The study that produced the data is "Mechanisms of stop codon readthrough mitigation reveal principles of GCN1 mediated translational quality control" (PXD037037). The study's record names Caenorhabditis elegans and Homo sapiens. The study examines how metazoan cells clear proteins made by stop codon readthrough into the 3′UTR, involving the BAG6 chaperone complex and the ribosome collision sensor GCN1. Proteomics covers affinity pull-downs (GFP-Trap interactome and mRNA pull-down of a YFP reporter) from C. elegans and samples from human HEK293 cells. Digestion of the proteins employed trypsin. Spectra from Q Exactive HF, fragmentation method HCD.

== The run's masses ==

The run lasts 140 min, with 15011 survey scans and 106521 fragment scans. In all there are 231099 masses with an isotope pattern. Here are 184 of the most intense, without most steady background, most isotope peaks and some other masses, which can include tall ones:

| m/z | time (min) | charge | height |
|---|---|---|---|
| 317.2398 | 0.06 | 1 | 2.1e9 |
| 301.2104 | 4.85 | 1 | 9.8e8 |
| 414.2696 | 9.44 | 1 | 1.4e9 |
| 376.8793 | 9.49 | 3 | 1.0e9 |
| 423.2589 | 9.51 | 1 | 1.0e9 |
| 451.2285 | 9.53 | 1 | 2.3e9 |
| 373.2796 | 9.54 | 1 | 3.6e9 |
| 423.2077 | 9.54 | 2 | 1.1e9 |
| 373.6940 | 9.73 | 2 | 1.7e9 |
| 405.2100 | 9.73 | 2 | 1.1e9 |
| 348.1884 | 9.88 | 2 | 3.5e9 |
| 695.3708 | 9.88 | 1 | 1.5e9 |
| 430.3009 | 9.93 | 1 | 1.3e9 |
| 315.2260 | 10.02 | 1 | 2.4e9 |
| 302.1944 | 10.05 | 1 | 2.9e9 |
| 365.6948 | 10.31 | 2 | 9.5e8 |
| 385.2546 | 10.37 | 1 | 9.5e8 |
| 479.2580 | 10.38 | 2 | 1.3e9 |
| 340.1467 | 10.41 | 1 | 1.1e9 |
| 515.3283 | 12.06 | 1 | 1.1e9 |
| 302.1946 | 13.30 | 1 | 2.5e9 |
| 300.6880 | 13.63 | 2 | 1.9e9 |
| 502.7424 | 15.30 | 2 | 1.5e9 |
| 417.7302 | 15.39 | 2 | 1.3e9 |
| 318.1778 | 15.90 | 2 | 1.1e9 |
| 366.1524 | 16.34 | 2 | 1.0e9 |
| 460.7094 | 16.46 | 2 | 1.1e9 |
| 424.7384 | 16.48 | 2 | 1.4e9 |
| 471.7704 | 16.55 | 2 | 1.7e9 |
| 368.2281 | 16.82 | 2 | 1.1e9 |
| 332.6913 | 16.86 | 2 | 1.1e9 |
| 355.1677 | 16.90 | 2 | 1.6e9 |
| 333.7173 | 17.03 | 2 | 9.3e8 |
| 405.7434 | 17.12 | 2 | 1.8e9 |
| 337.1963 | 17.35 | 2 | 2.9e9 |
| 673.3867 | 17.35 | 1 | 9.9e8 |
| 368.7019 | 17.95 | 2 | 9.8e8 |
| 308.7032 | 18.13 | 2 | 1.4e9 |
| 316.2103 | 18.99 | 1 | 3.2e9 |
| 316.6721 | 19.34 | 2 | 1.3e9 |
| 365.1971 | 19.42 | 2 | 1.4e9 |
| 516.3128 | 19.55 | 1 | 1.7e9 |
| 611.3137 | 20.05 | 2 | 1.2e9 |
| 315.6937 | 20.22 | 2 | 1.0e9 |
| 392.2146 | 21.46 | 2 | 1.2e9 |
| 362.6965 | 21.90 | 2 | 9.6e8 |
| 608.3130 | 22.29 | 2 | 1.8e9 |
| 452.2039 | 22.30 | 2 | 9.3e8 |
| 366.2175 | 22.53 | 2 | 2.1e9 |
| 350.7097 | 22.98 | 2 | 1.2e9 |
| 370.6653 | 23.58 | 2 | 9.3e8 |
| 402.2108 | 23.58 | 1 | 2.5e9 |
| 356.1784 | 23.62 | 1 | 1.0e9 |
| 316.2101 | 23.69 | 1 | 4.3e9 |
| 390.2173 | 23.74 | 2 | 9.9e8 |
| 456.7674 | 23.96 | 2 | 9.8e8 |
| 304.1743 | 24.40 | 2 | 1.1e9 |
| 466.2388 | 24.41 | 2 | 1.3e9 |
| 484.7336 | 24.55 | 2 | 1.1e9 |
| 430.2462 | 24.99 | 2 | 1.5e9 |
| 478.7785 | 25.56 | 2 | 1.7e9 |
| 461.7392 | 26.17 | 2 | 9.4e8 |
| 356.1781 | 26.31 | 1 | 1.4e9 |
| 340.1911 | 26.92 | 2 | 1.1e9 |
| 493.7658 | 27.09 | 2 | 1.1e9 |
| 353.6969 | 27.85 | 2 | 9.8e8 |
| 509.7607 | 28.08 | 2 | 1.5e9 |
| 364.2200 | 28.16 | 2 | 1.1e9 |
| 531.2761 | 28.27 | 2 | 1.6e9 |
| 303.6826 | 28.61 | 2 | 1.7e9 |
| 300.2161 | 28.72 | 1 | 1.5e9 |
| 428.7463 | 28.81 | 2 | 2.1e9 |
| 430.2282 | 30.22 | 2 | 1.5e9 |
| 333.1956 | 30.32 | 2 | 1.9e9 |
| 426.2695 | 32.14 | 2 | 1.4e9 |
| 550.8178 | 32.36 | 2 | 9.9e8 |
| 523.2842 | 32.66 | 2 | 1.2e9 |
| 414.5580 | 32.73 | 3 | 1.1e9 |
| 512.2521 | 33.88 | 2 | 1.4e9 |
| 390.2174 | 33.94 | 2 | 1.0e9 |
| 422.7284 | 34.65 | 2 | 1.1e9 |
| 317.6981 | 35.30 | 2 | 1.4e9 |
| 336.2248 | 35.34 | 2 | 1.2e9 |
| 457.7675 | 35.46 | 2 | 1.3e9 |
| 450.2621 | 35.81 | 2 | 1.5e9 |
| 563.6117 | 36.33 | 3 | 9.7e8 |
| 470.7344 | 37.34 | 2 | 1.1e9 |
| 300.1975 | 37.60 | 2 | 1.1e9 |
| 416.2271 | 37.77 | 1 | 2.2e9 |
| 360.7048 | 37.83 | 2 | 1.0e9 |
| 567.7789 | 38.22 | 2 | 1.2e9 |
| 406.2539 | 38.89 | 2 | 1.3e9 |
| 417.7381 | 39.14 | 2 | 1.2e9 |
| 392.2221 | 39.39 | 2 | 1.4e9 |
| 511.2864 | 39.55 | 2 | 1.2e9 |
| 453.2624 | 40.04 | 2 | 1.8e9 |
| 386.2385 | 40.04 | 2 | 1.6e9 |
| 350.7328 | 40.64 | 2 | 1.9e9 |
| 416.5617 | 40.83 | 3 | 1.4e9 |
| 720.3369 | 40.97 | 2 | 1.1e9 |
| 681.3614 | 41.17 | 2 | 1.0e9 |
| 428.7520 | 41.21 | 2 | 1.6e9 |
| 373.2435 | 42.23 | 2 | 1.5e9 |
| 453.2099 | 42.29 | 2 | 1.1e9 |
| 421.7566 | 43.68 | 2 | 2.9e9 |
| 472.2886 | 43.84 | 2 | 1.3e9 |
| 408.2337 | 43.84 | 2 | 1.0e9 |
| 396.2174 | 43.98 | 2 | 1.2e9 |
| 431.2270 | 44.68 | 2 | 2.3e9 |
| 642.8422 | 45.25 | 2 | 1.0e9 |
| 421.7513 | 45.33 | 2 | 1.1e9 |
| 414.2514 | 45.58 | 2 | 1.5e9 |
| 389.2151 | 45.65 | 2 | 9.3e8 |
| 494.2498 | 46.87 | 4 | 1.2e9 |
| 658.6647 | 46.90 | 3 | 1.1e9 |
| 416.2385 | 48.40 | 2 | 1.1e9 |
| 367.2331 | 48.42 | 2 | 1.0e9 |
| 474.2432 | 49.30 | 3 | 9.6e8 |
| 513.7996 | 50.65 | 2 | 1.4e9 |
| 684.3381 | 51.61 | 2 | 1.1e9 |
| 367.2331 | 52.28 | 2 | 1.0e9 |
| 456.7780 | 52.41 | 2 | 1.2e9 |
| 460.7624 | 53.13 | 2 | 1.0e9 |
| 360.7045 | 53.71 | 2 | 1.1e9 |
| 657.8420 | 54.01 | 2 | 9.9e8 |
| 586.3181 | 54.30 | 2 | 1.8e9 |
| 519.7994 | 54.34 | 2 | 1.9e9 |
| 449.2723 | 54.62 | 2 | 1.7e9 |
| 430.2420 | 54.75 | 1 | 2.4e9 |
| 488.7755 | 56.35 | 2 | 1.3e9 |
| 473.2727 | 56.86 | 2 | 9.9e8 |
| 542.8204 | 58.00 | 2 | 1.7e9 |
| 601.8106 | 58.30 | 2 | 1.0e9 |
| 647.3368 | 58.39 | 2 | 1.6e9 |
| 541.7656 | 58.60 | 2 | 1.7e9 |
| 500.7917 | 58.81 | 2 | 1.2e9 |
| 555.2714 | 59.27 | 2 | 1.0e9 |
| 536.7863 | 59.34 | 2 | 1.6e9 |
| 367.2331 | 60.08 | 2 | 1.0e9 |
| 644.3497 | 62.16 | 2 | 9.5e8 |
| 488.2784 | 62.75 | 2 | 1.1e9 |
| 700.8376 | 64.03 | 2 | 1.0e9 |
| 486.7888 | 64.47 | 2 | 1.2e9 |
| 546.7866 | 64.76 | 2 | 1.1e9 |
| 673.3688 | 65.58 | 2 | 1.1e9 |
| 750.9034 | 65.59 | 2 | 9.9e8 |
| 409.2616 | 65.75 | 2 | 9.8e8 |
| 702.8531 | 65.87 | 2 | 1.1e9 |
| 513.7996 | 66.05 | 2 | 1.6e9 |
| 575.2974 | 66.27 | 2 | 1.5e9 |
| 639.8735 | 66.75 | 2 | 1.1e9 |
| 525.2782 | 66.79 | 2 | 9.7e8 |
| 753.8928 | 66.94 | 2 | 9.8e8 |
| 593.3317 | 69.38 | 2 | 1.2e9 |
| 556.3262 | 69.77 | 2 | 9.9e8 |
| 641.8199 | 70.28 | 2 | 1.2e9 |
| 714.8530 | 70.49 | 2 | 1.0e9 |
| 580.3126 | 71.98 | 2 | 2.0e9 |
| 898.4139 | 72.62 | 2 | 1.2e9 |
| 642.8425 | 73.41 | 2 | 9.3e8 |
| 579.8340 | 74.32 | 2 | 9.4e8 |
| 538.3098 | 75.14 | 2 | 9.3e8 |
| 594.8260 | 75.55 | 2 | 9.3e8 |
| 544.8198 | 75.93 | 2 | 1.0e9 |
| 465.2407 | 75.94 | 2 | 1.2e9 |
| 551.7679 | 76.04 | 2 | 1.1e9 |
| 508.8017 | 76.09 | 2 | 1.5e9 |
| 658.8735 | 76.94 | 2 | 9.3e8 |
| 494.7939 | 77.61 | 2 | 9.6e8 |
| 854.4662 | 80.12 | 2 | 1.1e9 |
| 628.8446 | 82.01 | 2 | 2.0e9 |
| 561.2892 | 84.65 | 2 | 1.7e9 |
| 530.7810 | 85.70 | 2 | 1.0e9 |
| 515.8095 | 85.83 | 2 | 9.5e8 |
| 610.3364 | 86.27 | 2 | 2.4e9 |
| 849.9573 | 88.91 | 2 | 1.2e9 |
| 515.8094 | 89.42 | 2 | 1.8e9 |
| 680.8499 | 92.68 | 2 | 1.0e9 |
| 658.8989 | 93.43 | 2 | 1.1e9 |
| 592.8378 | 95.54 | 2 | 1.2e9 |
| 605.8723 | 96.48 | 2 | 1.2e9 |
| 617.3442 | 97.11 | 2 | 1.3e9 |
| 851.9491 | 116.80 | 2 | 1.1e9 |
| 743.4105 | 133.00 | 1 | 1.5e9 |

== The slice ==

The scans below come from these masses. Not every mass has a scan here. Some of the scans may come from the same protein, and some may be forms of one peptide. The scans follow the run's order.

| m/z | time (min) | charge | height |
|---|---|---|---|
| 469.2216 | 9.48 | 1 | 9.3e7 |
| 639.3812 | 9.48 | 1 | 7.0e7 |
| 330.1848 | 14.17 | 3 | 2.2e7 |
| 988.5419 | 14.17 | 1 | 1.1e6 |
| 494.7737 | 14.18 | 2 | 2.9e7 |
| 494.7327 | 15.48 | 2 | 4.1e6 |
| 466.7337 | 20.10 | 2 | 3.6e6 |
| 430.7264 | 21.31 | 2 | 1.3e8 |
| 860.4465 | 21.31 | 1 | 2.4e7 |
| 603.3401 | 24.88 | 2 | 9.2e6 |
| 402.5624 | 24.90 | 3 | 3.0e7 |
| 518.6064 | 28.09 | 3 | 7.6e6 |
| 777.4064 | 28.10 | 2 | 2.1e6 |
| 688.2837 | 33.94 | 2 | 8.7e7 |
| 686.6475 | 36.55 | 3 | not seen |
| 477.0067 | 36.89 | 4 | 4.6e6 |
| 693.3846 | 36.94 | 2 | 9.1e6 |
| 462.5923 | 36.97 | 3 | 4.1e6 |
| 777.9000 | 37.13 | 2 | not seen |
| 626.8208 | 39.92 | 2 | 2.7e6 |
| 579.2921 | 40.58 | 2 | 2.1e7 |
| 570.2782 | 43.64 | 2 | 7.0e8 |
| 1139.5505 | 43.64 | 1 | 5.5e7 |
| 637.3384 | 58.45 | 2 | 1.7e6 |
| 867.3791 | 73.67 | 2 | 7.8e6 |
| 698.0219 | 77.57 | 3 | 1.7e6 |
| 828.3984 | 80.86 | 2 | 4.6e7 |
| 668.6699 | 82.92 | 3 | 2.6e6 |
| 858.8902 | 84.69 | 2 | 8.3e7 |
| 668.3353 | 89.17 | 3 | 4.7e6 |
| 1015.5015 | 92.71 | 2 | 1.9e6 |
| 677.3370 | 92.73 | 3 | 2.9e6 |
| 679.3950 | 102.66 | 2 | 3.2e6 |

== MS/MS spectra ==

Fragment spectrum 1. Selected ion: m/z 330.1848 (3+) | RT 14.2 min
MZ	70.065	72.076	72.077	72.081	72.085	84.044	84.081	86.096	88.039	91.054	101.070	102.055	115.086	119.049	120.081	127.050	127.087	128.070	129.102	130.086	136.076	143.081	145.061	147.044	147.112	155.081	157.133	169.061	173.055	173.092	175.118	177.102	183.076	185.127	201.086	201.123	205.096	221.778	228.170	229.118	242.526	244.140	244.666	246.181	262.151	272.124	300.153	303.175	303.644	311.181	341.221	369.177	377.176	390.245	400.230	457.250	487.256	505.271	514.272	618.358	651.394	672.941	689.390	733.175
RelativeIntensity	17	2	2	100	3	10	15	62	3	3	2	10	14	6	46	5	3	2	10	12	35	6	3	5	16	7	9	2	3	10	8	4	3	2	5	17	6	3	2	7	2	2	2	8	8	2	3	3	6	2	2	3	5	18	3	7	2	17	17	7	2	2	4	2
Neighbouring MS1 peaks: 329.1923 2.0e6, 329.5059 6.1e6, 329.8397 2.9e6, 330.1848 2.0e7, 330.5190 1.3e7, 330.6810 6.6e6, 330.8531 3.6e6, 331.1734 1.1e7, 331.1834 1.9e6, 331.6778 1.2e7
Best match: VEAALDSRK, probability 0.99
Protein: Small ribosomal subunit protein mS26 (MRPS26, Q9BYN8, Homo sapiens)
Fragment annotation:
m/z 147.112: y1
m/z 390.245: y3
m/z 505.271: y4
m/z 618.358: y5
m/z 689.390: y6
m/z 229.118: b2
m/z 300.153: b3
m/z 129.102: y1-H2O
m/z 130.086: y1-NH3
m/z 487.256: y4-H2O
m/z 201.123: a2
m/z 115.086: int(AA-CO)
m/z 143.081: int(AA)
m/z 157.133: int(AL-CO)
m/z 173.092: int(EA-CO)
m/z 183.076: int(EA-H2O)
m/z 185.127: int(AL)
m/z 201.086: int(EA)
m/z 244.140: int(SR)
m/z 272.124: int(EAA)
m/z 72.081: imm(V)
m/z 84.044: imm(E-H2O)
m/z 84.081: imm(K-NH3)
m/z 86.096: imm(L/I)
m/z 88.039: imm(D)
m/z 102.055: imm(E)

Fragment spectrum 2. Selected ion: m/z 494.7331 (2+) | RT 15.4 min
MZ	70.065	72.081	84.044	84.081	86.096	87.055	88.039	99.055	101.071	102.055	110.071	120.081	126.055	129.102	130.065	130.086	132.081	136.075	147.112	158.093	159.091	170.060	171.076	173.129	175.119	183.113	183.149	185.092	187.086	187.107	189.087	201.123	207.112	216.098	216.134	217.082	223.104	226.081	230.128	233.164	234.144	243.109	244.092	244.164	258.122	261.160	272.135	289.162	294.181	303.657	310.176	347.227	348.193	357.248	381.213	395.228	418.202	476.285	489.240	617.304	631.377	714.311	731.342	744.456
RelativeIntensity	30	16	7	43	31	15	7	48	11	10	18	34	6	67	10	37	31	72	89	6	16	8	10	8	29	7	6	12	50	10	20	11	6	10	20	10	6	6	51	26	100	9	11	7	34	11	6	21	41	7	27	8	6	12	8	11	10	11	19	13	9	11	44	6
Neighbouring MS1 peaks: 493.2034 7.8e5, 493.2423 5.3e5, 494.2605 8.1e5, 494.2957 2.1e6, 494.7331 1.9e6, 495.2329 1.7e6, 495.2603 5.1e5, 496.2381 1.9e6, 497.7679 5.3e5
Best match: AWNQAENR, probability 0.99
Protein: Small ribosomal subunit protein mS26 (MRPS26, Q9BYN8, Homo sapiens)
Fragment annotation:
m/z 175.119: y1
m/z 289.162: y2
m/z 418.202: y3
m/z 489.240: y4
m/z 617.304: y5
m/z 731.342: y6
m/z 258.122: b2
m/z 158.093: y1-NH3
m/z 272.135: y2-NH3
m/z 714.311: y6-NH3
m/z 230.128: a2
m/z 84.044: imm(E-H2O)
m/z 87.055: imm(N)
m/z 101.071: imm(Q)
m/z 102.055: imm(E)
m/z 159.091: imm(W)

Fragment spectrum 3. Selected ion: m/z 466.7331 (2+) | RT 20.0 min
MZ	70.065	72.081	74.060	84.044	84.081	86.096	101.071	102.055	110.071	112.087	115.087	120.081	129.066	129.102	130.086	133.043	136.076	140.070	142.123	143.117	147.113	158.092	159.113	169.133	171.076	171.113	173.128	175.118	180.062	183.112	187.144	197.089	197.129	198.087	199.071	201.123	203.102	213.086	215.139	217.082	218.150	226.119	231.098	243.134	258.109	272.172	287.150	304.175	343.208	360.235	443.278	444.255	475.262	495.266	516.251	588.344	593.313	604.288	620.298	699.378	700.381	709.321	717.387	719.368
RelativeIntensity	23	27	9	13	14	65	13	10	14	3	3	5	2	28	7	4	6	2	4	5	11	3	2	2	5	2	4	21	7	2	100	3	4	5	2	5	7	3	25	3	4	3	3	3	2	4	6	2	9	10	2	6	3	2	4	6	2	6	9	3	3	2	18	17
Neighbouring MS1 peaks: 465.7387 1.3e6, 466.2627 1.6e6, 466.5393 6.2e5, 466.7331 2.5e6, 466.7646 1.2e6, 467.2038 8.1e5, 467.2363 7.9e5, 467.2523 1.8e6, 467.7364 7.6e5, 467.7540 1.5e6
Best match: QSLC(cam)TPAR, probability 0.99
Protein: Junctophilin-1 (JPH1, Q9HDC5, Homo sapiens)
Fragment annotation:
m/z 175.118: y1
m/z 343.208: y3
m/z 444.255: y4
m/z 604.288: y5
m/z 158.092: y1-NH3
m/z 198.087: b2-H2O
m/z 199.071: b2-NH3
m/z 101.071: a1
m/z 70.065: imm(P)
m/z 74.060: imm(T)
m/z 84.044: imm(Q-NH3)
m/z 86.096: imm(L/I)
m/z 112.087: imm(R-NH3)
m/z 133.043: imm(C(cam))

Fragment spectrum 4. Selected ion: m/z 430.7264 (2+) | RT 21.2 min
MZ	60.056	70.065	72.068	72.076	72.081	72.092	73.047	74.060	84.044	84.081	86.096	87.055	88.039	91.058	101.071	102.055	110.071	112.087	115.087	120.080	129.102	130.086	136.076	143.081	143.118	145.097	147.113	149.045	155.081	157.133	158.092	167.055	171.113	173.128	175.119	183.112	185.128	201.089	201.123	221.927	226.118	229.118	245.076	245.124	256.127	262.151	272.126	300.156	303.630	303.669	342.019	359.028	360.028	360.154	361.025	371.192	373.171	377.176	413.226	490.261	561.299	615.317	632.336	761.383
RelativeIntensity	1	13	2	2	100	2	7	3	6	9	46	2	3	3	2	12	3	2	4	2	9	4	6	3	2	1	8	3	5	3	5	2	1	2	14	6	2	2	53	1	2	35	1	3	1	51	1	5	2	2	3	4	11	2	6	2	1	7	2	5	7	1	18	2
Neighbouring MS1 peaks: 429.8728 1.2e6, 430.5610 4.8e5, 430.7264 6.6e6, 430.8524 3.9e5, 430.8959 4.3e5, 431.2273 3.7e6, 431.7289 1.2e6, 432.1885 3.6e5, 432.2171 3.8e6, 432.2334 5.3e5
Relative to scan 1, this peptide measures about 128.09 Da lighter. Shared peaks include scan 1's b2 and b3. Moved by the same mass: that scan's y3 to 262.151 (y2 here), y4 to 377.176 (y3 here), y5 to 490.261 (y4 here), y6 to 561.299 (y5 here).
Best match: VEAALDSR, probability 0.99
Protein: Small ribosomal subunit protein mS26 (MRPS26, Q9BYN8, Homo sapiens)
Fragment annotation:
m/z 175.119: y1
m/z 262.151: y2
m/z 377.176: y3
m/z 490.261: y4
m/z 561.299: y5
m/z 632.336: y6
m/z 761.383: y7
m/z 229.118: b2
m/z 300.156: b3
m/z 371.192: b4
m/z 158.092: y1-NH3
m/z 245.124: y2-NH3
m/z 360.154: y3-NH3
m/z 201.123: a2
m/z 115.087: int(AA-CO)
m/z 143.081: int(AA)
m/z 157.133: int(AL-CO)
m/z 185.128: int(AL)
m/z 201.089: int(EA)
m/z 272.126: int(EAA)
m/z 72.081: imm(V)
m/z 84.044: imm(E-H2O)
m/z 86.096: imm(L/I)
m/z 88.039: imm(D)
m/z 102.055: imm(E)
m/z 112.087: imm(R-NH3)

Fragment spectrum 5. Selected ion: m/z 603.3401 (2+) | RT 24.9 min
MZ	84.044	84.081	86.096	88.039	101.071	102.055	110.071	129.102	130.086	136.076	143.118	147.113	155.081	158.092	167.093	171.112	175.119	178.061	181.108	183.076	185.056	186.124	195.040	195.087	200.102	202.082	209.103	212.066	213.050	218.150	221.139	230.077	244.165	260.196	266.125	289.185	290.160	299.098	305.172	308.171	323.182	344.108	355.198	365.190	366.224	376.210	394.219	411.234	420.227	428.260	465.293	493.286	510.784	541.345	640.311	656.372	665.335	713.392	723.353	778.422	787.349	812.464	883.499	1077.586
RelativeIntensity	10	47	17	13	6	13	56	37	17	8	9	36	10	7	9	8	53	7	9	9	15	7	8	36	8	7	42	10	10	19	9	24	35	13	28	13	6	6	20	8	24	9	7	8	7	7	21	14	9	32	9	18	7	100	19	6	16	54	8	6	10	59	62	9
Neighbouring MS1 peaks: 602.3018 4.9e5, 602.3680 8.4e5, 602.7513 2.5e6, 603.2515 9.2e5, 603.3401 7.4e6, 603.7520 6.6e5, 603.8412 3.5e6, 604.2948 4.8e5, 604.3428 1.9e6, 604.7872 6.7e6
Best match: KGHAVGDIPGVR, probability 0.99
Protein: Small ribosomal subunit protein uS12 (RPS23, P62266, Homo sapiens)
Fragment annotation:
m/z 175.119: y1
m/z 428.260: y4
m/z 541.345: y5
m/z 656.372: y6
m/z 713.392: y7
m/z 812.464: y8
m/z 883.499: y9
m/z 510.784: y10^2
m/z 1077.586: y11
m/z 186.124: b2
m/z 323.182: b3
m/z 394.219: b4
m/z 493.286: b5
m/z 665.335: b7
m/z 778.422: b8
m/z 158.092: y1-NH3
m/z 411.234: y4-NH3
m/z 305.172: b3-H2O
m/z 376.210: b4-H2O
m/z 366.224: a4
m/z 465.293: a5
m/z 143.118: int(AV-CO)
m/z 155.081: int(PG)
m/z 167.093: int(GH-CO)
m/z 171.112: int(AV)
m/z 181.108: int(HA-CO)
m/z 195.087: int(GH)
m/z 209.103: int(HA)
m/z 266.125: int(GHA)
m/z 308.171: int(HAV)
m/z 365.190: int(GHAV)
m/z 84.081: imm(K-NH3)
m/z 86.096: imm(L/I)
m/z 88.039: imm(D)
m/z 110.071: imm(H)
Likely co-fragmented peptide: DNSTM(ox)GYMAAK/2 at m/z 602.75, with y1 147.113, y2 218.150, b2 230.077, y3 289.185, y4 420.227, y6 640.311, y7 787.349

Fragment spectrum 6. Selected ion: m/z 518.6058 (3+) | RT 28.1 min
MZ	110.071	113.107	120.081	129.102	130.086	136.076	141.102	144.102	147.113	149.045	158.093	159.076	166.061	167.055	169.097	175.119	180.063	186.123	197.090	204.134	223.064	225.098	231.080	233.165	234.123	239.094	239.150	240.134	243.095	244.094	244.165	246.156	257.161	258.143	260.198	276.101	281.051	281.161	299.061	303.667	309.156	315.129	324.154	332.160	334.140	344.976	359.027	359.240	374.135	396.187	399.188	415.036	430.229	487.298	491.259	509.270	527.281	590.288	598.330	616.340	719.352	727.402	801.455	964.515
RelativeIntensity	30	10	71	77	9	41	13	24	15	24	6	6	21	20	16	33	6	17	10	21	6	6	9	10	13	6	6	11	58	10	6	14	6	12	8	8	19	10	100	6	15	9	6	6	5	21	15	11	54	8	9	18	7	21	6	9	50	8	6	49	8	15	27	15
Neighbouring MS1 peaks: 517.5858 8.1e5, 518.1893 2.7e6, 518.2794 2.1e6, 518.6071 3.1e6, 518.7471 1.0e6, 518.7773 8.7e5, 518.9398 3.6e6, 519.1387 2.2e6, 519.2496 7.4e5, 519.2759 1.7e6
Best match: KQDAFYK(cam)EQLAR, probability 0.90
Protein: MICOS complex subunit MIC19 (CHCHD3, Q9NX63, Homo sapiens)
Fragment annotation:
m/z 175.119: y1
m/z 246.156: y2
m/z 359.240: y3
m/z 487.298: y4
m/z 616.340: y5
m/z 801.455: y6
m/z 964.515: y7
m/z 257.161: b2
m/z 590.288: b5
m/z 158.093: y1-NH3
m/z 598.330: y5-H2O
m/z 239.150: b2-H2O
m/z 240.134: b2-NH3
m/z 120.081: b2-H2O^2
m/z 315.129: int(QDA)
m/z 334.140: int(DAF)
m/z 136.076: imm(Y)

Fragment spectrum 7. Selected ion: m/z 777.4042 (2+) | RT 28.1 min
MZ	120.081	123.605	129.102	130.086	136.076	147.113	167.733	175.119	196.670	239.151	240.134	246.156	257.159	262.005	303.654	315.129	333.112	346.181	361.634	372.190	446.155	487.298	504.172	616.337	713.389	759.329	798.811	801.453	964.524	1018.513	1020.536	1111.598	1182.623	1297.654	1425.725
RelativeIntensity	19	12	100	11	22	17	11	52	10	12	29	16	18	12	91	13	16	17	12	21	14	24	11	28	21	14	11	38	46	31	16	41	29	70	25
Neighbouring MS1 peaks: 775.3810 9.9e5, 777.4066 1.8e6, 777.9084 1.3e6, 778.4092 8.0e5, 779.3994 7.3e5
Same neutral mass as scan 6, in a different charge state and at about the same time. The peaks in common include that scan's b2, y1, y2, y4, y5, y6 and y7.
Best match: KQDAFYK(cam)EQLAR, probability 0.75
Protein: MICOS complex subunit MIC19 (CHCHD3, Q9NX63, Homo sapiens), if the peptide is right
Fragment annotation:
m/z 175.119: y1
m/z 246.156: y2
m/z 487.298: y4
m/z 616.337: y5
m/z 801.453: y6
m/z 964.524: y7
m/z 1111.598: y8
m/z 1182.623: y9
m/z 1297.654: y10
m/z 1425.725: y11
m/z 257.159: b2
m/z 372.190: b3
m/z 239.151: b2-H2O
m/z 240.134: b2-NH3
m/z 315.129: int(QDA)
m/z 120.081: imm(F)
m/z 136.076: imm(Y)

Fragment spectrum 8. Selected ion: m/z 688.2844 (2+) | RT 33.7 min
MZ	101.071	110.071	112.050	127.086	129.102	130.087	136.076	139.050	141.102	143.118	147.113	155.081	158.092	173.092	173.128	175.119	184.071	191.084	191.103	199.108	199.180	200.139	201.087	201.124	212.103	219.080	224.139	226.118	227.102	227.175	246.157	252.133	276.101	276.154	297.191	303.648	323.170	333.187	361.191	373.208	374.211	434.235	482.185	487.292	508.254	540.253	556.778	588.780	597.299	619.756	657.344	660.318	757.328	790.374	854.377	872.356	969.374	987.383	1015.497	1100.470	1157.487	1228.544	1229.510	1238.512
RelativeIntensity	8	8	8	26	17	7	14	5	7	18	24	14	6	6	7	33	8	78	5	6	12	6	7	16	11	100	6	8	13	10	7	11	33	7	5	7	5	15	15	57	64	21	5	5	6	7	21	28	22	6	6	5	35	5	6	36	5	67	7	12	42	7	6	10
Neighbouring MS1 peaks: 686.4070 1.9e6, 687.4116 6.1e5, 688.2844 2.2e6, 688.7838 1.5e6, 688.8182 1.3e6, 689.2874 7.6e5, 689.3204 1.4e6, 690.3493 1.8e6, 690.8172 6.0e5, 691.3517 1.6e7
Best match: M(ox)AGIDDC(cam)YTSAR, probability 0.99
Protein: Small ribosomal subunit protein uS5 (RPS2, P15880, Homo sapiens)
Fragment annotation:
m/z 175.119: y1
m/z 246.157: y2
m/z 333.187: y3
m/z 434.235: y4
m/z 597.299: y5
m/z 757.328: y6
m/z 872.356: y7
m/z 987.383: y8
m/z 1100.470: y9
m/z 1157.487: y10
m/z 219.080: b2
m/z 276.101: b3
m/z 158.092: y1-NH3
m/z 969.374: y8-H2O
m/z 155.081: b2-CH4SO
m/z 212.103: b3-CH4SO
m/z 191.084: a2
m/z 136.076: imm(Y)

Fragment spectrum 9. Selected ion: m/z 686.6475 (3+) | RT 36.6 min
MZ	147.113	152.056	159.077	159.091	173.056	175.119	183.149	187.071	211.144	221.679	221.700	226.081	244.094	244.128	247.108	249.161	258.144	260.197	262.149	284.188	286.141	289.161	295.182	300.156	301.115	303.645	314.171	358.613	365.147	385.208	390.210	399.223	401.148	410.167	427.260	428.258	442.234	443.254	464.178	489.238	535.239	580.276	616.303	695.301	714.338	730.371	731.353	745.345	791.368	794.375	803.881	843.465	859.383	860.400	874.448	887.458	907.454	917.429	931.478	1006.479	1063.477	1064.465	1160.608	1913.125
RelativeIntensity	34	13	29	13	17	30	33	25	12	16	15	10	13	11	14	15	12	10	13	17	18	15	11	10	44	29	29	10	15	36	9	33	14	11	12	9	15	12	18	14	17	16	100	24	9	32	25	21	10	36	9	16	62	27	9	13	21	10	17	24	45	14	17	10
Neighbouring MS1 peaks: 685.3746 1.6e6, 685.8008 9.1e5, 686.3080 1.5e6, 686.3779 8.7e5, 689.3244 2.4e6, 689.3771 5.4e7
Best match: DAAEHRELM(ox)AWNQAENR at M+1, probability 0.90
Protein: Small ribosomal subunit protein mS26 (MRPS26, Q9BYN8, Homo sapiens)
Fragment annotation:
m/z 175.119: y1
m/z 289.161: y2
m/z 489.238: y4
m/z 917.429: y7
m/z 187.071: b2
m/z 535.239: b9^2
m/z 159.077: a2
m/z 159.091: imm(W)

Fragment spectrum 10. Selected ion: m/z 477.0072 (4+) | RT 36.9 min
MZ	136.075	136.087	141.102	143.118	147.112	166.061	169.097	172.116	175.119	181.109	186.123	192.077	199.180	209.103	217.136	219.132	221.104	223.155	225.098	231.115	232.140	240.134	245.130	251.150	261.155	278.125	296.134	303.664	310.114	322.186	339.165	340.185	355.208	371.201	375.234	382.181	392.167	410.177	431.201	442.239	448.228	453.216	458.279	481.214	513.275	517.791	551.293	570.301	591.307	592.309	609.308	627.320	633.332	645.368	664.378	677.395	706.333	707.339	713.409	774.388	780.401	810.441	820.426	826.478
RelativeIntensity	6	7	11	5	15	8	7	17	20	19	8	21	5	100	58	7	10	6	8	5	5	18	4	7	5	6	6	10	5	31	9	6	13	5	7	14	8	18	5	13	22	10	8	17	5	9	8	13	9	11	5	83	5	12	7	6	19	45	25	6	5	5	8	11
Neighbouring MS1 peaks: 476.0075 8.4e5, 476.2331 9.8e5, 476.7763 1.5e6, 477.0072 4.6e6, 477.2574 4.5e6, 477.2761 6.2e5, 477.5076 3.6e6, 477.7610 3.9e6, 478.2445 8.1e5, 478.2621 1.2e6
Best match: unidentified

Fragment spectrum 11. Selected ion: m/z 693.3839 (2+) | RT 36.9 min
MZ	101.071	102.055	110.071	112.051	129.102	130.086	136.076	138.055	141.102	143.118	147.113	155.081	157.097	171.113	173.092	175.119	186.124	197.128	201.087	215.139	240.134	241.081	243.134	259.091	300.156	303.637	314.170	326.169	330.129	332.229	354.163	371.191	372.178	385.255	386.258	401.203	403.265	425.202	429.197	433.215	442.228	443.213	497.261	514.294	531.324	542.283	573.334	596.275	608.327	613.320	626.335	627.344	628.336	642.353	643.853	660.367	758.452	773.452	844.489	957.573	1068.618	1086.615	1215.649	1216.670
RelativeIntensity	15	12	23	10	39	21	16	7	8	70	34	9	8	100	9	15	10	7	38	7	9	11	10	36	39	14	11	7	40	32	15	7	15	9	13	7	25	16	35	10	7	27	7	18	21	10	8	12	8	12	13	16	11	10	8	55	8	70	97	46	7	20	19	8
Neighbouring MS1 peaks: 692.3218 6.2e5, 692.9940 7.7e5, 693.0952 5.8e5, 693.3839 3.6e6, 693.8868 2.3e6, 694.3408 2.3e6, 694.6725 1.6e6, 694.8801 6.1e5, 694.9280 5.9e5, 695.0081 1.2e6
Best match: VAEELALEQAK(cam)K, probability 0.90
Protein: MICOS complex subunit MIC19 (CHCHD3, Q9NX63, Homo sapiens)
Fragment annotation:
m/z 147.113: y1
m/z 332.229: y2
m/z 403.265: y3
m/z 531.324: y4
m/z 660.367: y5
m/z 773.452: y6
m/z 844.489: y7
m/z 957.573: y8
m/z 1086.615: y9
m/z 1215.649: y10
m/z 608.327: y10^2
m/z 643.853: y11^2
m/z 171.113: b2
m/z 300.156: b3
m/z 429.197: b4
m/z 542.283: b5
m/z 613.320: b6
m/z 129.102: y1-H2O
m/z 130.086: y1-NH3
m/z 385.255: y3-H2O
m/z 514.294: y4-NH3
m/z 642.353: y5-H2O
m/z 143.118: a2
m/z 401.203: a4
m/z 173.092: int(AE-CO)
m/z 201.087: int(AE)
m/z 215.139: int(EL-CO)
m/z 241.081: int(EE-H2O)
m/z 243.134: int(EL)
m/z 259.091: int(EE)
m/z 314.170: int(ELA)
m/z 330.129: int(AEE)
m/z 354.163: int(EEL-H2O)
m/z 371.191: int(LEQ)
m/z 372.178: int(EEL)
m/z 442.228: int(ALEQ)
m/z 443.213: int(AEEL)
m/z 101.071: imm(Q)
m/z 102.055: imm(E)

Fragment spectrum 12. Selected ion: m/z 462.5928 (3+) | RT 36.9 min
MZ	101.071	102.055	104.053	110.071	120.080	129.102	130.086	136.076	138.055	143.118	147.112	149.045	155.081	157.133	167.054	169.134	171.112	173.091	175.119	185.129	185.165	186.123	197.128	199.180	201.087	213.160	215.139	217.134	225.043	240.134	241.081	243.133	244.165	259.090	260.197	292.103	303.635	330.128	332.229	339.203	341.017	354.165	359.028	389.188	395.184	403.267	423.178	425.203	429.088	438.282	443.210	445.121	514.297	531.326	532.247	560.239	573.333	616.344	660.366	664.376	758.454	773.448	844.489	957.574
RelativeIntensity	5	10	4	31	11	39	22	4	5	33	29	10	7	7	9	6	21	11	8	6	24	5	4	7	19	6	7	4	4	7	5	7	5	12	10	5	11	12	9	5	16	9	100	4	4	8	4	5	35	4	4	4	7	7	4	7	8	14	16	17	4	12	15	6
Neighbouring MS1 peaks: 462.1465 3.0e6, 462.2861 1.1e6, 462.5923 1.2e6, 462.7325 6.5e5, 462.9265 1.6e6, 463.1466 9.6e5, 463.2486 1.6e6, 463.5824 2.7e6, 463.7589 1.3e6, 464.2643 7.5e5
The same neutral mass as scan 11, in a different charge state and at about the same time. Recurring here: scan 11's y1, y2, y3, y4, y5, y6, y7 and y8.
Best match: VAEELALEQAK(cam)K, probability 0.90
Protein: MICOS complex subunit MIC19 (CHCHD3, Q9NX63, Homo sapiens)
Fragment annotation:
m/z 147.112: y1
m/z 332.229: y2
m/z 403.267: y3
m/z 531.326: y4
m/z 660.366: y5
m/z 773.448: y6
m/z 844.489: y7
m/z 957.574: y8
m/z 171.112: b2
m/z 129.102: y1-H2O
m/z 130.086: y1-NH3
m/z 514.297: y4-NH3
m/z 143.118: a2
m/z 330.128: int(AEE)
m/z 443.210: int(AEEL)
m/z 101.071: imm(Q)
m/z 102.055: imm(E)

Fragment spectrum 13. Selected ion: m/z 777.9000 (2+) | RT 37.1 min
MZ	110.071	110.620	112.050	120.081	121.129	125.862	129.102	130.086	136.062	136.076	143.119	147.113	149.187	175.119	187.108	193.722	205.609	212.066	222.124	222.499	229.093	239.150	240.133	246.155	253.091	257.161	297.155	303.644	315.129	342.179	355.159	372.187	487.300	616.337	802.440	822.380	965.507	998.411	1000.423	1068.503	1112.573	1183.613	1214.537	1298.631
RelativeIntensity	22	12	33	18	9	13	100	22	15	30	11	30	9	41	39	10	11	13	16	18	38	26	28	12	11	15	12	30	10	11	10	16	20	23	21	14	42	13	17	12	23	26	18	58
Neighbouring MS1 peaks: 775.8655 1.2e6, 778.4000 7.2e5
Compared with scan 6, the neutral mass is about 0.99 Da heavier. Shared peaks include that scan's b2, y1, y2, y4 and y5. Moved by the same mass: that scan's y6 to 802.440, y7 to 965.507.
Best match: KQDAFYK(cm)EQLAR, probability 0.75
Protein: MICOS complex subunit MIC19 (CHCHD3, Q9NX63, Homo sapiens), if the peptide is right
Fragment annotation:
m/z 175.119: y1
m/z 246.155: y2
m/z 487.300: y4
m/z 616.337: y5
m/z 802.440: y6
m/z 965.507: y7
m/z 1112.573: y8
m/z 1183.613: y9
m/z 1298.631: y10
m/z 257.161: b2
m/z 372.187: b3
m/z 1068.503: b8
m/z 239.150: b2-H2O
m/z 240.133: b2-NH3
m/z 355.159: b3-NH3
m/z 315.129: int(QDA)
m/z 120.081: imm(F)
m/z 136.076: imm(Y)

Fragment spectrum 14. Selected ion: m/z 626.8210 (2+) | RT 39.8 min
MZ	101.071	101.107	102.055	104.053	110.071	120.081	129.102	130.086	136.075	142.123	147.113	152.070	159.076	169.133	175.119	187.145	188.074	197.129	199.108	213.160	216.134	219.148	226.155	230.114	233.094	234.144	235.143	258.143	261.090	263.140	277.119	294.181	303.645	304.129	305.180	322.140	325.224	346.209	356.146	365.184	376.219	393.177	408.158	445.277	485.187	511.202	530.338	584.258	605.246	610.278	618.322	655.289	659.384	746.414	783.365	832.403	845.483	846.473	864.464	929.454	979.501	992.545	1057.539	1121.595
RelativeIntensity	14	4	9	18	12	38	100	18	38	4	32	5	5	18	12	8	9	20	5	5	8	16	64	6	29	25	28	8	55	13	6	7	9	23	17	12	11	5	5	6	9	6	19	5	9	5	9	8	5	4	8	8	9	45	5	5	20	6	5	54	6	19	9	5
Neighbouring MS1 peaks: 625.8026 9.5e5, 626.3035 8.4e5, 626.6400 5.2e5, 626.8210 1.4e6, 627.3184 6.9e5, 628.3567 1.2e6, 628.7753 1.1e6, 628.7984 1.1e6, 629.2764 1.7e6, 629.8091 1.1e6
Best match: MEFVSEVQRK, probability 0.99
Protein: Small ribosomal subunit protein mS26 (MRPS26, Q9BYN8, Homo sapiens)
Fragment annotation:
m/z 147.113: y1
m/z 530.338: y4
m/z 659.384: y5
m/z 746.414: y6
m/z 845.483: y7
m/z 992.545: y8
m/z 1121.595: y9
m/z 261.090: b2
m/z 408.158: b3
m/z 129.102: y1-H2O
m/z 130.086: y1-NH3
m/z 233.094: a2
m/z 101.071: imm(Q)
m/z 101.107: imm(K)
m/z 102.055: imm(E)
m/z 104.053: imm(M)
m/z 120.081: imm(F)

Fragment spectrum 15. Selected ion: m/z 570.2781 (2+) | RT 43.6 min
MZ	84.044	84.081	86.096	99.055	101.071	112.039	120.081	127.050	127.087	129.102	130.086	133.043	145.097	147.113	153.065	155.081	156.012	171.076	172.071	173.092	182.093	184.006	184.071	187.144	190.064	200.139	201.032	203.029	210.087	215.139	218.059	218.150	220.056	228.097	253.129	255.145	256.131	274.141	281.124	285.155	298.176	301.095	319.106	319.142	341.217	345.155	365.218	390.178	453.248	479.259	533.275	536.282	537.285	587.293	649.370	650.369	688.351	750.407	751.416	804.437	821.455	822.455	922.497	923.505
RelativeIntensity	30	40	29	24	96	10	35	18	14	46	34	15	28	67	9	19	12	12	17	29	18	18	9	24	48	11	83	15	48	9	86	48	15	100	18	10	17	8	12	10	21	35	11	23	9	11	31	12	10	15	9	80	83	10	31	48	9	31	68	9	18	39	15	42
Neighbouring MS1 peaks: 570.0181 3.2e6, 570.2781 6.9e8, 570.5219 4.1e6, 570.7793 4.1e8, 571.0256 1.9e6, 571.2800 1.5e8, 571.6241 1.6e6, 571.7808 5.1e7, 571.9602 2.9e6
Best match: GC(cam)TATLGNFAK, probability 0.99
Protein: Small ribosomal subunit protein uS5 (RPS2, P15880, Homo sapiens)
Fragment annotation:
m/z 147.113: y1
m/z 218.150: y2
m/z 365.218: y3
m/z 479.259: y4
m/z 536.282: y5
m/z 649.370: y6
m/z 750.407: y7
m/z 821.455: y8
m/z 922.497: y9
m/z 218.059: b2
m/z 319.106: b3
m/z 129.102: y1-H2O
m/z 130.086: y1-NH3
m/z 200.139: y2-H2O
m/z 301.095: b3-H2O
m/z 190.064: a2
m/z 256.131: int(TAT-H2O)
m/z 274.141: int(TAT)
m/z 285.155: int(LGN)
m/z 319.142: int(GNF)
m/z 390.178: int(GNFA)
m/z 84.081: imm(K-NH3)
m/z 86.096: imm(L/I)
m/z 120.081: imm(F)
m/z 133.043: imm(C(cam))

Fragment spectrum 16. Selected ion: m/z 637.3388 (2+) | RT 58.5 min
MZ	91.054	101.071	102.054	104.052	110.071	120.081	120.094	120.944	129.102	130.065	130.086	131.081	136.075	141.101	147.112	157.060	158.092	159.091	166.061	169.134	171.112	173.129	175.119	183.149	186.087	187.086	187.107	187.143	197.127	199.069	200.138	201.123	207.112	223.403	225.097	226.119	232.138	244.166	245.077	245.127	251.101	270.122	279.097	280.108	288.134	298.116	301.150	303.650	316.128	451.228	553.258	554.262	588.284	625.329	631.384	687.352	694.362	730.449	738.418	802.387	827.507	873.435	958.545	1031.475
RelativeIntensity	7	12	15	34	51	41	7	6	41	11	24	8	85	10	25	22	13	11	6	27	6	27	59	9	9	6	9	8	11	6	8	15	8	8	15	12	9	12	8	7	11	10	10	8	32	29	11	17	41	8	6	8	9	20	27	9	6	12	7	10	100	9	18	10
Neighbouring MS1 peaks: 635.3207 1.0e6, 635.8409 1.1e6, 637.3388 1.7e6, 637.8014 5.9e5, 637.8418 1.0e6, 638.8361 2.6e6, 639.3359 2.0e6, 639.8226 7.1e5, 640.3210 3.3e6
Best match: EWMPVTK(cam)LGR, probability 0.70
Protein: Small ribosomal subunit protein uS5 (RPS2, P15880, Homo sapiens), if the peptide is right
Fragment annotation:
m/z 175.119: y1
m/z 232.138: y2
m/z 631.384: y5
m/z 730.449: y6
m/z 827.507: y7
m/z 958.545: y8
m/z 316.128: b2
m/z 158.092: y1-NH3
m/z 298.116: b2-H2O
m/z 102.054: a1
m/z 288.134: a2
m/z 104.052: imm(M)
m/z 159.091: imm(W)

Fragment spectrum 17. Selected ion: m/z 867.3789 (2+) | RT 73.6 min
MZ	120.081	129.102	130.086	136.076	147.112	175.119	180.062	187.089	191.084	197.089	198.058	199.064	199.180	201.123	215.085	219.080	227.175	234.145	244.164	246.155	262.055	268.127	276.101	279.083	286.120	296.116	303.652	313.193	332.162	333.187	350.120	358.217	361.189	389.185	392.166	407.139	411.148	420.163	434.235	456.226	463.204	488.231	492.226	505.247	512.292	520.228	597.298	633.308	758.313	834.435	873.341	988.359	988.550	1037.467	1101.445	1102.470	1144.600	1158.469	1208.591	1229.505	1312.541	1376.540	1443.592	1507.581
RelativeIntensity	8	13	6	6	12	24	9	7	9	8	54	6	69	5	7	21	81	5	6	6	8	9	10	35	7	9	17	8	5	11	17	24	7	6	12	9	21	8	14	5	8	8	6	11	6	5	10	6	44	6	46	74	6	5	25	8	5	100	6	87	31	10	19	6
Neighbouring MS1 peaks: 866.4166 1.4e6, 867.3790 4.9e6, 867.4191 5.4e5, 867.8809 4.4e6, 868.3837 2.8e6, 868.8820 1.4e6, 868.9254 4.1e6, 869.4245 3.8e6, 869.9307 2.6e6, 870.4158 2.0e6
Best match: unknown

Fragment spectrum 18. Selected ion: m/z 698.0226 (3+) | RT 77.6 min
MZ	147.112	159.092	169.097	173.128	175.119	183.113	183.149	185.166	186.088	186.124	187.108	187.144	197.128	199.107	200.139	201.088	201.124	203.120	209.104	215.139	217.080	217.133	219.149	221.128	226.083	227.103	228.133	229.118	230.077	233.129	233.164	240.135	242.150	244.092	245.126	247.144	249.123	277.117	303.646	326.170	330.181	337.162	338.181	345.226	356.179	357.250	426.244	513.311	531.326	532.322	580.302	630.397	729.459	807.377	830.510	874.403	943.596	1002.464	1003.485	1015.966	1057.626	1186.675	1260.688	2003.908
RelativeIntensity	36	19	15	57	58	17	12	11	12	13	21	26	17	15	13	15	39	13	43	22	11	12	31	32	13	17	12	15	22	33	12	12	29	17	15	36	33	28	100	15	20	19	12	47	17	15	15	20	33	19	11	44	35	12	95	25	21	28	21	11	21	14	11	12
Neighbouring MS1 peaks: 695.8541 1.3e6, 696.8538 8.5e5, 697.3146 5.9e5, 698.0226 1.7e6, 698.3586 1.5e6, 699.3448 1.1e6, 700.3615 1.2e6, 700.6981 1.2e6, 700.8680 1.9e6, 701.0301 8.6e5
Best match: VTFEADENENITVVK(cm)GIR, probability 0.75
Protein: MICOS complex subunit MIC19 (CHCHD3, Q9NX63, Homo sapiens), if the peptide is right
Fragment annotation:
m/z 175.119: y1
m/z 345.226: y3
m/z 531.326: y4
m/z 630.397: y5
m/z 729.459: y6
m/z 830.510: y7
m/z 943.596: y8
m/z 1057.626: y9
m/z 1186.675: y10
m/z 201.124: b2
m/z 513.311: y4-H2O
m/z 183.113: b2-H2O
m/z 330.181: b3-H2O
m/z 173.128: a2

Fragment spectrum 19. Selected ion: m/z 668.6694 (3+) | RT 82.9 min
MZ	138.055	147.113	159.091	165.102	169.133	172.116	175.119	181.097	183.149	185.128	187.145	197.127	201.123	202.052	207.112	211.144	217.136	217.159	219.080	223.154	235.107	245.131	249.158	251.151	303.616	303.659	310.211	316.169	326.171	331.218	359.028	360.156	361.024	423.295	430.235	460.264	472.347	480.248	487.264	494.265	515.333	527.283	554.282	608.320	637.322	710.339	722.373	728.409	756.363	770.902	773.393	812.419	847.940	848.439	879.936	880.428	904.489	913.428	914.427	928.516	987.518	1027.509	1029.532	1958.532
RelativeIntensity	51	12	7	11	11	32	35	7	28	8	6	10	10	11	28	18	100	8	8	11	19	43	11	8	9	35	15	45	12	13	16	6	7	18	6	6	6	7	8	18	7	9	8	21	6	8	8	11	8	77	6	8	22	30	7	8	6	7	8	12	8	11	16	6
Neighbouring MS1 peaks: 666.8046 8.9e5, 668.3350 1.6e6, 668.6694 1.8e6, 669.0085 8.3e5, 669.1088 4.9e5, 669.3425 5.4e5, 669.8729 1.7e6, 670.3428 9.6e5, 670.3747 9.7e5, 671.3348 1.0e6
Best match: MLAM(ox)PIDLDTLSPEERR at M+1, probability 0.99
Protein: Large ribosomal subunit protein mL55 (MRPL55, Q7Z7F7, Homo sapiens)
Fragment annotation:
m/z 175.119: y1
m/z 331.218: y2
m/z 460.264: y3
m/z 773.393: y6
m/z 987.518: y8
m/z 494.265: y8^2
m/z 608.320: y10^2
m/z 722.373: y12^2
m/z 770.902: y13^2
m/z 879.936: y15^2
m/z 245.131: b2
m/z 316.169: b3
m/z 756.363: y6-NH3
m/z 847.940: y15-CH4SO^2
m/z 217.136: a2
m/z 326.171: int(PID)
m/z 554.282: int(PIDLD)
m/z 848.439: y15-CH4SO^2 M+1

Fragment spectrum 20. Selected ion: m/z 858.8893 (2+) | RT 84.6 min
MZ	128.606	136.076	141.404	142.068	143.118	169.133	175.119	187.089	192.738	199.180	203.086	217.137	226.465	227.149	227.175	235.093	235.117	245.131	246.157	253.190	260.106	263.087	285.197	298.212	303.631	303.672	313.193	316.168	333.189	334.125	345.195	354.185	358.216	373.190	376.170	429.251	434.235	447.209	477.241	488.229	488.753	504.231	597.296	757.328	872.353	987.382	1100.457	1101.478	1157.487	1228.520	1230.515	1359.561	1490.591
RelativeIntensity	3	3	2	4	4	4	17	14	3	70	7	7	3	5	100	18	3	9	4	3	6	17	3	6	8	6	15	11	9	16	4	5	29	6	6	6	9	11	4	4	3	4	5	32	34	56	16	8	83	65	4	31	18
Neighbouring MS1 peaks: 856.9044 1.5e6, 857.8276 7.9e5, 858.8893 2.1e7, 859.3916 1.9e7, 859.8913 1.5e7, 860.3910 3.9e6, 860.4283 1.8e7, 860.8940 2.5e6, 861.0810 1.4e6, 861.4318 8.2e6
Compared with scan 8, this peptide measures about 341.21 Da heavier. The peaks in common include that scan's y3, y4, y5, y6, y7, y8, y9 and y10.
Best match: LLMMAGIDDC(cam)YTSAR, probability 0.99
Protein: Small ribosomal subunit protein uS5 (RPS2, P15880, Homo sapiens)
Fragment annotation:
m/z 175.119: y1
m/z 246.157: y2
m/z 333.189: y3
m/z 434.235: y4
m/z 597.296: y5
m/z 757.328: y6
m/z 872.353: y7
m/z 987.382: y8
m/z 1100.457: y9
m/z 1157.487: y10
m/z 1228.520: y11
m/z 1359.561: y12
m/z 1490.591: y13
m/z 227.175: b2
m/z 358.216: b3
m/z 199.180: a2
m/z 203.086: int(MA)
m/z 217.137: int(LM-CO)
m/z 235.093: int(MM-CO)
m/z 245.131: int(LM)
m/z 260.106: int(MAG)
m/z 263.087: int(MM)
m/z 334.125: int(MMA)
m/z 373.190: int(MAGI)
m/z 376.170: int(LMM)
m/z 447.209: int(LMMA)
m/z 136.076: imm(Y)

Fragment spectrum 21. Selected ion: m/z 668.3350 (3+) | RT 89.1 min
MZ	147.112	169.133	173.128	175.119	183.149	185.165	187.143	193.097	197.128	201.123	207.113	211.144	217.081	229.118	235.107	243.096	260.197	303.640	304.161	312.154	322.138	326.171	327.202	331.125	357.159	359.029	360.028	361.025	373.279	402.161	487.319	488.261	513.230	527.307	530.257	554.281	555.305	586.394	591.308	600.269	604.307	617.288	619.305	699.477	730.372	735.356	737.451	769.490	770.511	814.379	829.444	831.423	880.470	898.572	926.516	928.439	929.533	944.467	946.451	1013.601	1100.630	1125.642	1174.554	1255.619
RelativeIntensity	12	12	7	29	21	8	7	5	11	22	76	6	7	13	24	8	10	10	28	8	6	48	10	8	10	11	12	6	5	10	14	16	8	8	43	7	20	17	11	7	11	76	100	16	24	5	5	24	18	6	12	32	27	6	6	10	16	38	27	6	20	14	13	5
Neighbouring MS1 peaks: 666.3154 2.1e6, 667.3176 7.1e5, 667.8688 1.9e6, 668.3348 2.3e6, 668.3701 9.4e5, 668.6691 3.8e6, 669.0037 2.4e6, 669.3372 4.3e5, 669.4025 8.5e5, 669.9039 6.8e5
Best match: RM(ox)LAMPIDLDTLSPEER, probability 0.90; else RMLAM(ox)PIDLDTLSPEER, probability 0.05
Same sequence; the site is what is uncertain.
Protein: Large ribosomal subunit protein mL55 (MRPL55, Q7Z7F7, Homo sapiens)
Fragment annotation (first sequence):
m/z 175.119: y1
m/z 304.161: y2
m/z 530.257: y4
m/z 617.288: y5
m/z 730.372: y6
m/z 831.423: y7
m/z 946.451: y8
m/z 1174.554: y10
m/z 488.261: b4
m/z 619.305: b5
m/z 829.444: b7
m/z 944.467: b8
m/z 513.230: y4-NH3
m/z 928.439: y8-H2O
m/z 555.305: b5-CH4SO
m/z 880.470: b8-CH4SO
m/z 1255.619: b11-H2O
m/z 591.308: a5
m/z 173.128: int(LS-CO)
m/z 183.149: int(PI-CO)
m/z 201.123: int(LS)
m/z 211.144: int(PI)
m/z 217.081: int(DT)
m/z 229.118: int(ID)
m/z 326.171: int(PID)
m/z 554.281: int(PIDLD)

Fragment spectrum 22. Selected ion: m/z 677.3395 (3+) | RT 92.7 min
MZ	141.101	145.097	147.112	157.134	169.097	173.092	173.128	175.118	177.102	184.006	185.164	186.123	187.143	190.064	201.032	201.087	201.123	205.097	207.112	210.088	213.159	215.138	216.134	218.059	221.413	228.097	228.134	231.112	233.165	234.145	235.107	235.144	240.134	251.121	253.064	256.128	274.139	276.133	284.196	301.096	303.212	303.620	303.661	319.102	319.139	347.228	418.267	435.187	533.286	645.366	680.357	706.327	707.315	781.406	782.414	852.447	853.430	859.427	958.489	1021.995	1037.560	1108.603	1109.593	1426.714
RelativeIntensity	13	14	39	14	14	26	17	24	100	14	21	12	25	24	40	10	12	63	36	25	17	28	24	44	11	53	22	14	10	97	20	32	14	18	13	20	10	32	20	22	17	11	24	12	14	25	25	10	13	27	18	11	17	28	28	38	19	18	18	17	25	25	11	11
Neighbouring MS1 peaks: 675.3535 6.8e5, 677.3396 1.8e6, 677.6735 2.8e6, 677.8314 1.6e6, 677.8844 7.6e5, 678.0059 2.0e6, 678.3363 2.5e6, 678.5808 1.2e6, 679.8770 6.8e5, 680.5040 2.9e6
Compared with scan 15, the neutral mass is about 890.46 Da heavier. Shared peaks include that scan's b2, b3 and y1. Shifted by that mass: that scan's y2 to 1108.603 (y10 here), y5 to 1426.714 (y13 here).
Best match: GC(cam)TATLGNFAK(cam)ATFDAISK, probability 0.90
Protein: Small ribosomal subunit protein uS5 (RPS2, P15880, Homo sapiens)
Fragment annotation:
m/z 147.112: y1
m/z 234.145: y2
m/z 347.228: y3
m/z 418.267: y4
m/z 533.286: y5
m/z 680.357: y6
m/z 781.406: y7
m/z 852.447: y8
m/z 1037.560: y9
m/z 1108.603: y10
m/z 1426.714: y13
m/z 218.059: b2
m/z 319.102: b3
m/z 216.134: y2-H2O
m/z 201.123: y4-NH3^2
m/z 301.096: b3-H2O
m/z 190.064: a2
m/z 256.128: int(TAT-H2O)
m/z 274.139: int(TAT)
m/z 319.139: int(GNF)
m/z 435.187: int(ATFD)

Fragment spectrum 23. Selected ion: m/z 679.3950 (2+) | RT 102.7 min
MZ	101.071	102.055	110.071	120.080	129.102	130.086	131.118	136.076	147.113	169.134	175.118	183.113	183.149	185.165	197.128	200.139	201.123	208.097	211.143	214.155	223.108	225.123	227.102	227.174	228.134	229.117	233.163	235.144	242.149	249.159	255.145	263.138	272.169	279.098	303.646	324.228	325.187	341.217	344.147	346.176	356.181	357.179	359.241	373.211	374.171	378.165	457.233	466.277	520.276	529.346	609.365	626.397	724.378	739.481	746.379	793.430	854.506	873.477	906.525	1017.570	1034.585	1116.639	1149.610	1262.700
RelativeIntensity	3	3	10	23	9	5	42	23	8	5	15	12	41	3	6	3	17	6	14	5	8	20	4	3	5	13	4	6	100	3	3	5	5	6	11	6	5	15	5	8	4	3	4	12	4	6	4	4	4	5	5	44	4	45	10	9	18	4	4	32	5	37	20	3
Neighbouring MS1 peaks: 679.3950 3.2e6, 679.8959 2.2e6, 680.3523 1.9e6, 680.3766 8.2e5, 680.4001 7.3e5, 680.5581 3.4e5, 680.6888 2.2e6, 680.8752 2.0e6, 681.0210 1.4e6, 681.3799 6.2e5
Best match: LQVYDLPGILAR, probability 0.99
Protein: Protoheme IX farnesyltransferase, mitochondrial (COX10, Q12887, Homo sapiens)
Fragment annotation:
m/z 175.118: y1
m/z 359.241: y3
m/z 529.346: y5
m/z 626.397: y6
m/z 739.481: y7
m/z 854.506: y8
m/z 1017.570: y9
m/z 1116.639: y10
m/z 242.149: b2
m/z 341.217: b3
m/z 609.365: y6-NH3
m/z 225.123: b2-NH3
m/z 214.155: a2
m/z 183.149: int(LP-CO)
m/z 200.139: int(QV-CO)
m/z 201.123: int(DL-CO)
m/z 211.143: int(LP)
m/z 227.174: int(IL)
m/z 228.134: int(QV)
m/z 229.117: int(DL)
m/z 235.144: int(VY-CO)
m/z 263.138: int(VY)
m/z 279.098: int(YD)
m/z 378.165: int(VYD)
m/z 101.071: imm(Q)
m/z 136.076: imm(Y)

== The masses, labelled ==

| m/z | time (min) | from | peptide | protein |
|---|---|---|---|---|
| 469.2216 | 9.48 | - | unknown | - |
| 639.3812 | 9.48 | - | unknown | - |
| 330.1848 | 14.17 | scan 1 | VEAALDSRK | MRPS26 |
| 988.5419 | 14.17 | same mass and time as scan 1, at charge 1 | VEAALDSRK | MRPS26 |
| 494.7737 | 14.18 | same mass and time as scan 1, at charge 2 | VEAALDSRK | MRPS26 |
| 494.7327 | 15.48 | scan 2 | AWNQAENR | MRPS26 |
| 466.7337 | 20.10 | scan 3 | QSLC(cam)TPAR | JPH1 |
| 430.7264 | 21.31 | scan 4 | VEAALDSR | MRPS26 |
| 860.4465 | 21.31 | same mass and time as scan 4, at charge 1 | VEAALDSR | MRPS26 |
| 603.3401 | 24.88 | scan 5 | KGHAVGDIPGVR | RPS23 |
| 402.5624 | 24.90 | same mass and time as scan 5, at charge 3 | KGHAVGDIPGVR | RPS23 |
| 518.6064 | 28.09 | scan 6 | KQDAFYK(cam)EQLAR | CHCHD3 |
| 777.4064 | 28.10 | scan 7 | KQDAFYK(cam)EQLAR (uncertain) | CHCHD3, if the peptide is right |
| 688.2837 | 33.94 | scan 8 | M(ox)AGIDDC(cam)YTSAR | RPS2 |
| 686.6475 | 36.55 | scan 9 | DAAEHRELM(ox)AWNQAENR at M+1 | MRPS26 |
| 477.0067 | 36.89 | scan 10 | unknown | - |
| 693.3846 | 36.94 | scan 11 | VAEELALEQAK(cam)K | CHCHD3 |
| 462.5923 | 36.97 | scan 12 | VAEELALEQAK(cam)K | CHCHD3 |
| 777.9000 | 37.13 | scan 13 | KQDAFYK(cm)EQLAR (uncertain) | CHCHD3, if the peptide is right |
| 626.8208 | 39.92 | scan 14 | MEFVSEVQRK | MRPS26 |
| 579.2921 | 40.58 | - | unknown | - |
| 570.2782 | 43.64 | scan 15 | GC(cam)TATLGNFAK | RPS2 |
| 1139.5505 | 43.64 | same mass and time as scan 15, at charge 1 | GC(cam)TATLGNFAK | RPS2 |
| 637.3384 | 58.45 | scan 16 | EWMPVTK(cam)LGR (uncertain) | RPS2, if the peptide is right |
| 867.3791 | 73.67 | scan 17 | unknown | - |
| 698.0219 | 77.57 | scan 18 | VTFEADENENITVVK(cm)GIR (uncertain) | CHCHD3, if the peptide is right |
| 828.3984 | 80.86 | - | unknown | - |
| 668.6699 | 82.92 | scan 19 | MLAM(ox)PIDLDTLSPEERR at M+1 | MRPL55 |
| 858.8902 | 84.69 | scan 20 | LLMMAGIDDC(cam)YTSAR | RPS2 |
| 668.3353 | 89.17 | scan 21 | RM(ox)LAMPIDLDTLSPEER (site uncertain) | MRPL55 |
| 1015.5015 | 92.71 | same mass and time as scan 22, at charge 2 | GC(cam)TATLGNFAK(cam)ATFDAISK | RPS2 |
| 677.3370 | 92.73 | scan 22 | GC(cam)TATLGNFAK(cam)ATFDAISK | RPS2 |
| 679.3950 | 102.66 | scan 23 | LQVYDLPGILAR | COX10 |

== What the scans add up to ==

- Scans 1, 2, 4, 9 and 14: 5 peptides of Small ribosomal subunit protein mS26 (MRPS26, Q9BYN8, Homo sapiens). These scans cover residues 72-81, 98-114 and 177-185 of its 205 residues.
- Scans 6, 11 and 12: 2 peptides of MICOS complex subunit MIC19 (CHCHD3, Q9NX63, Homo sapiens). These scans cover residues 66-77 and 136-147 of its 227 residues. Scans 7, 13 and 18 may belong here too.
- Scans 8, 15, 20 and 22: 4 peptides of Small ribosomal subunit protein uS5 (RPS2, P15880, Homo sapiens). These scans cover residues 213-246 of its 293 residues. Scan 16 may belong here too.
- Scans 19 and 21: 2 peptides of Large ribosomal subunit protein mL55 (MRPL55, Q7Z7F7, Homo sapiens). These scans cover residues 73-90 of its 128 residues.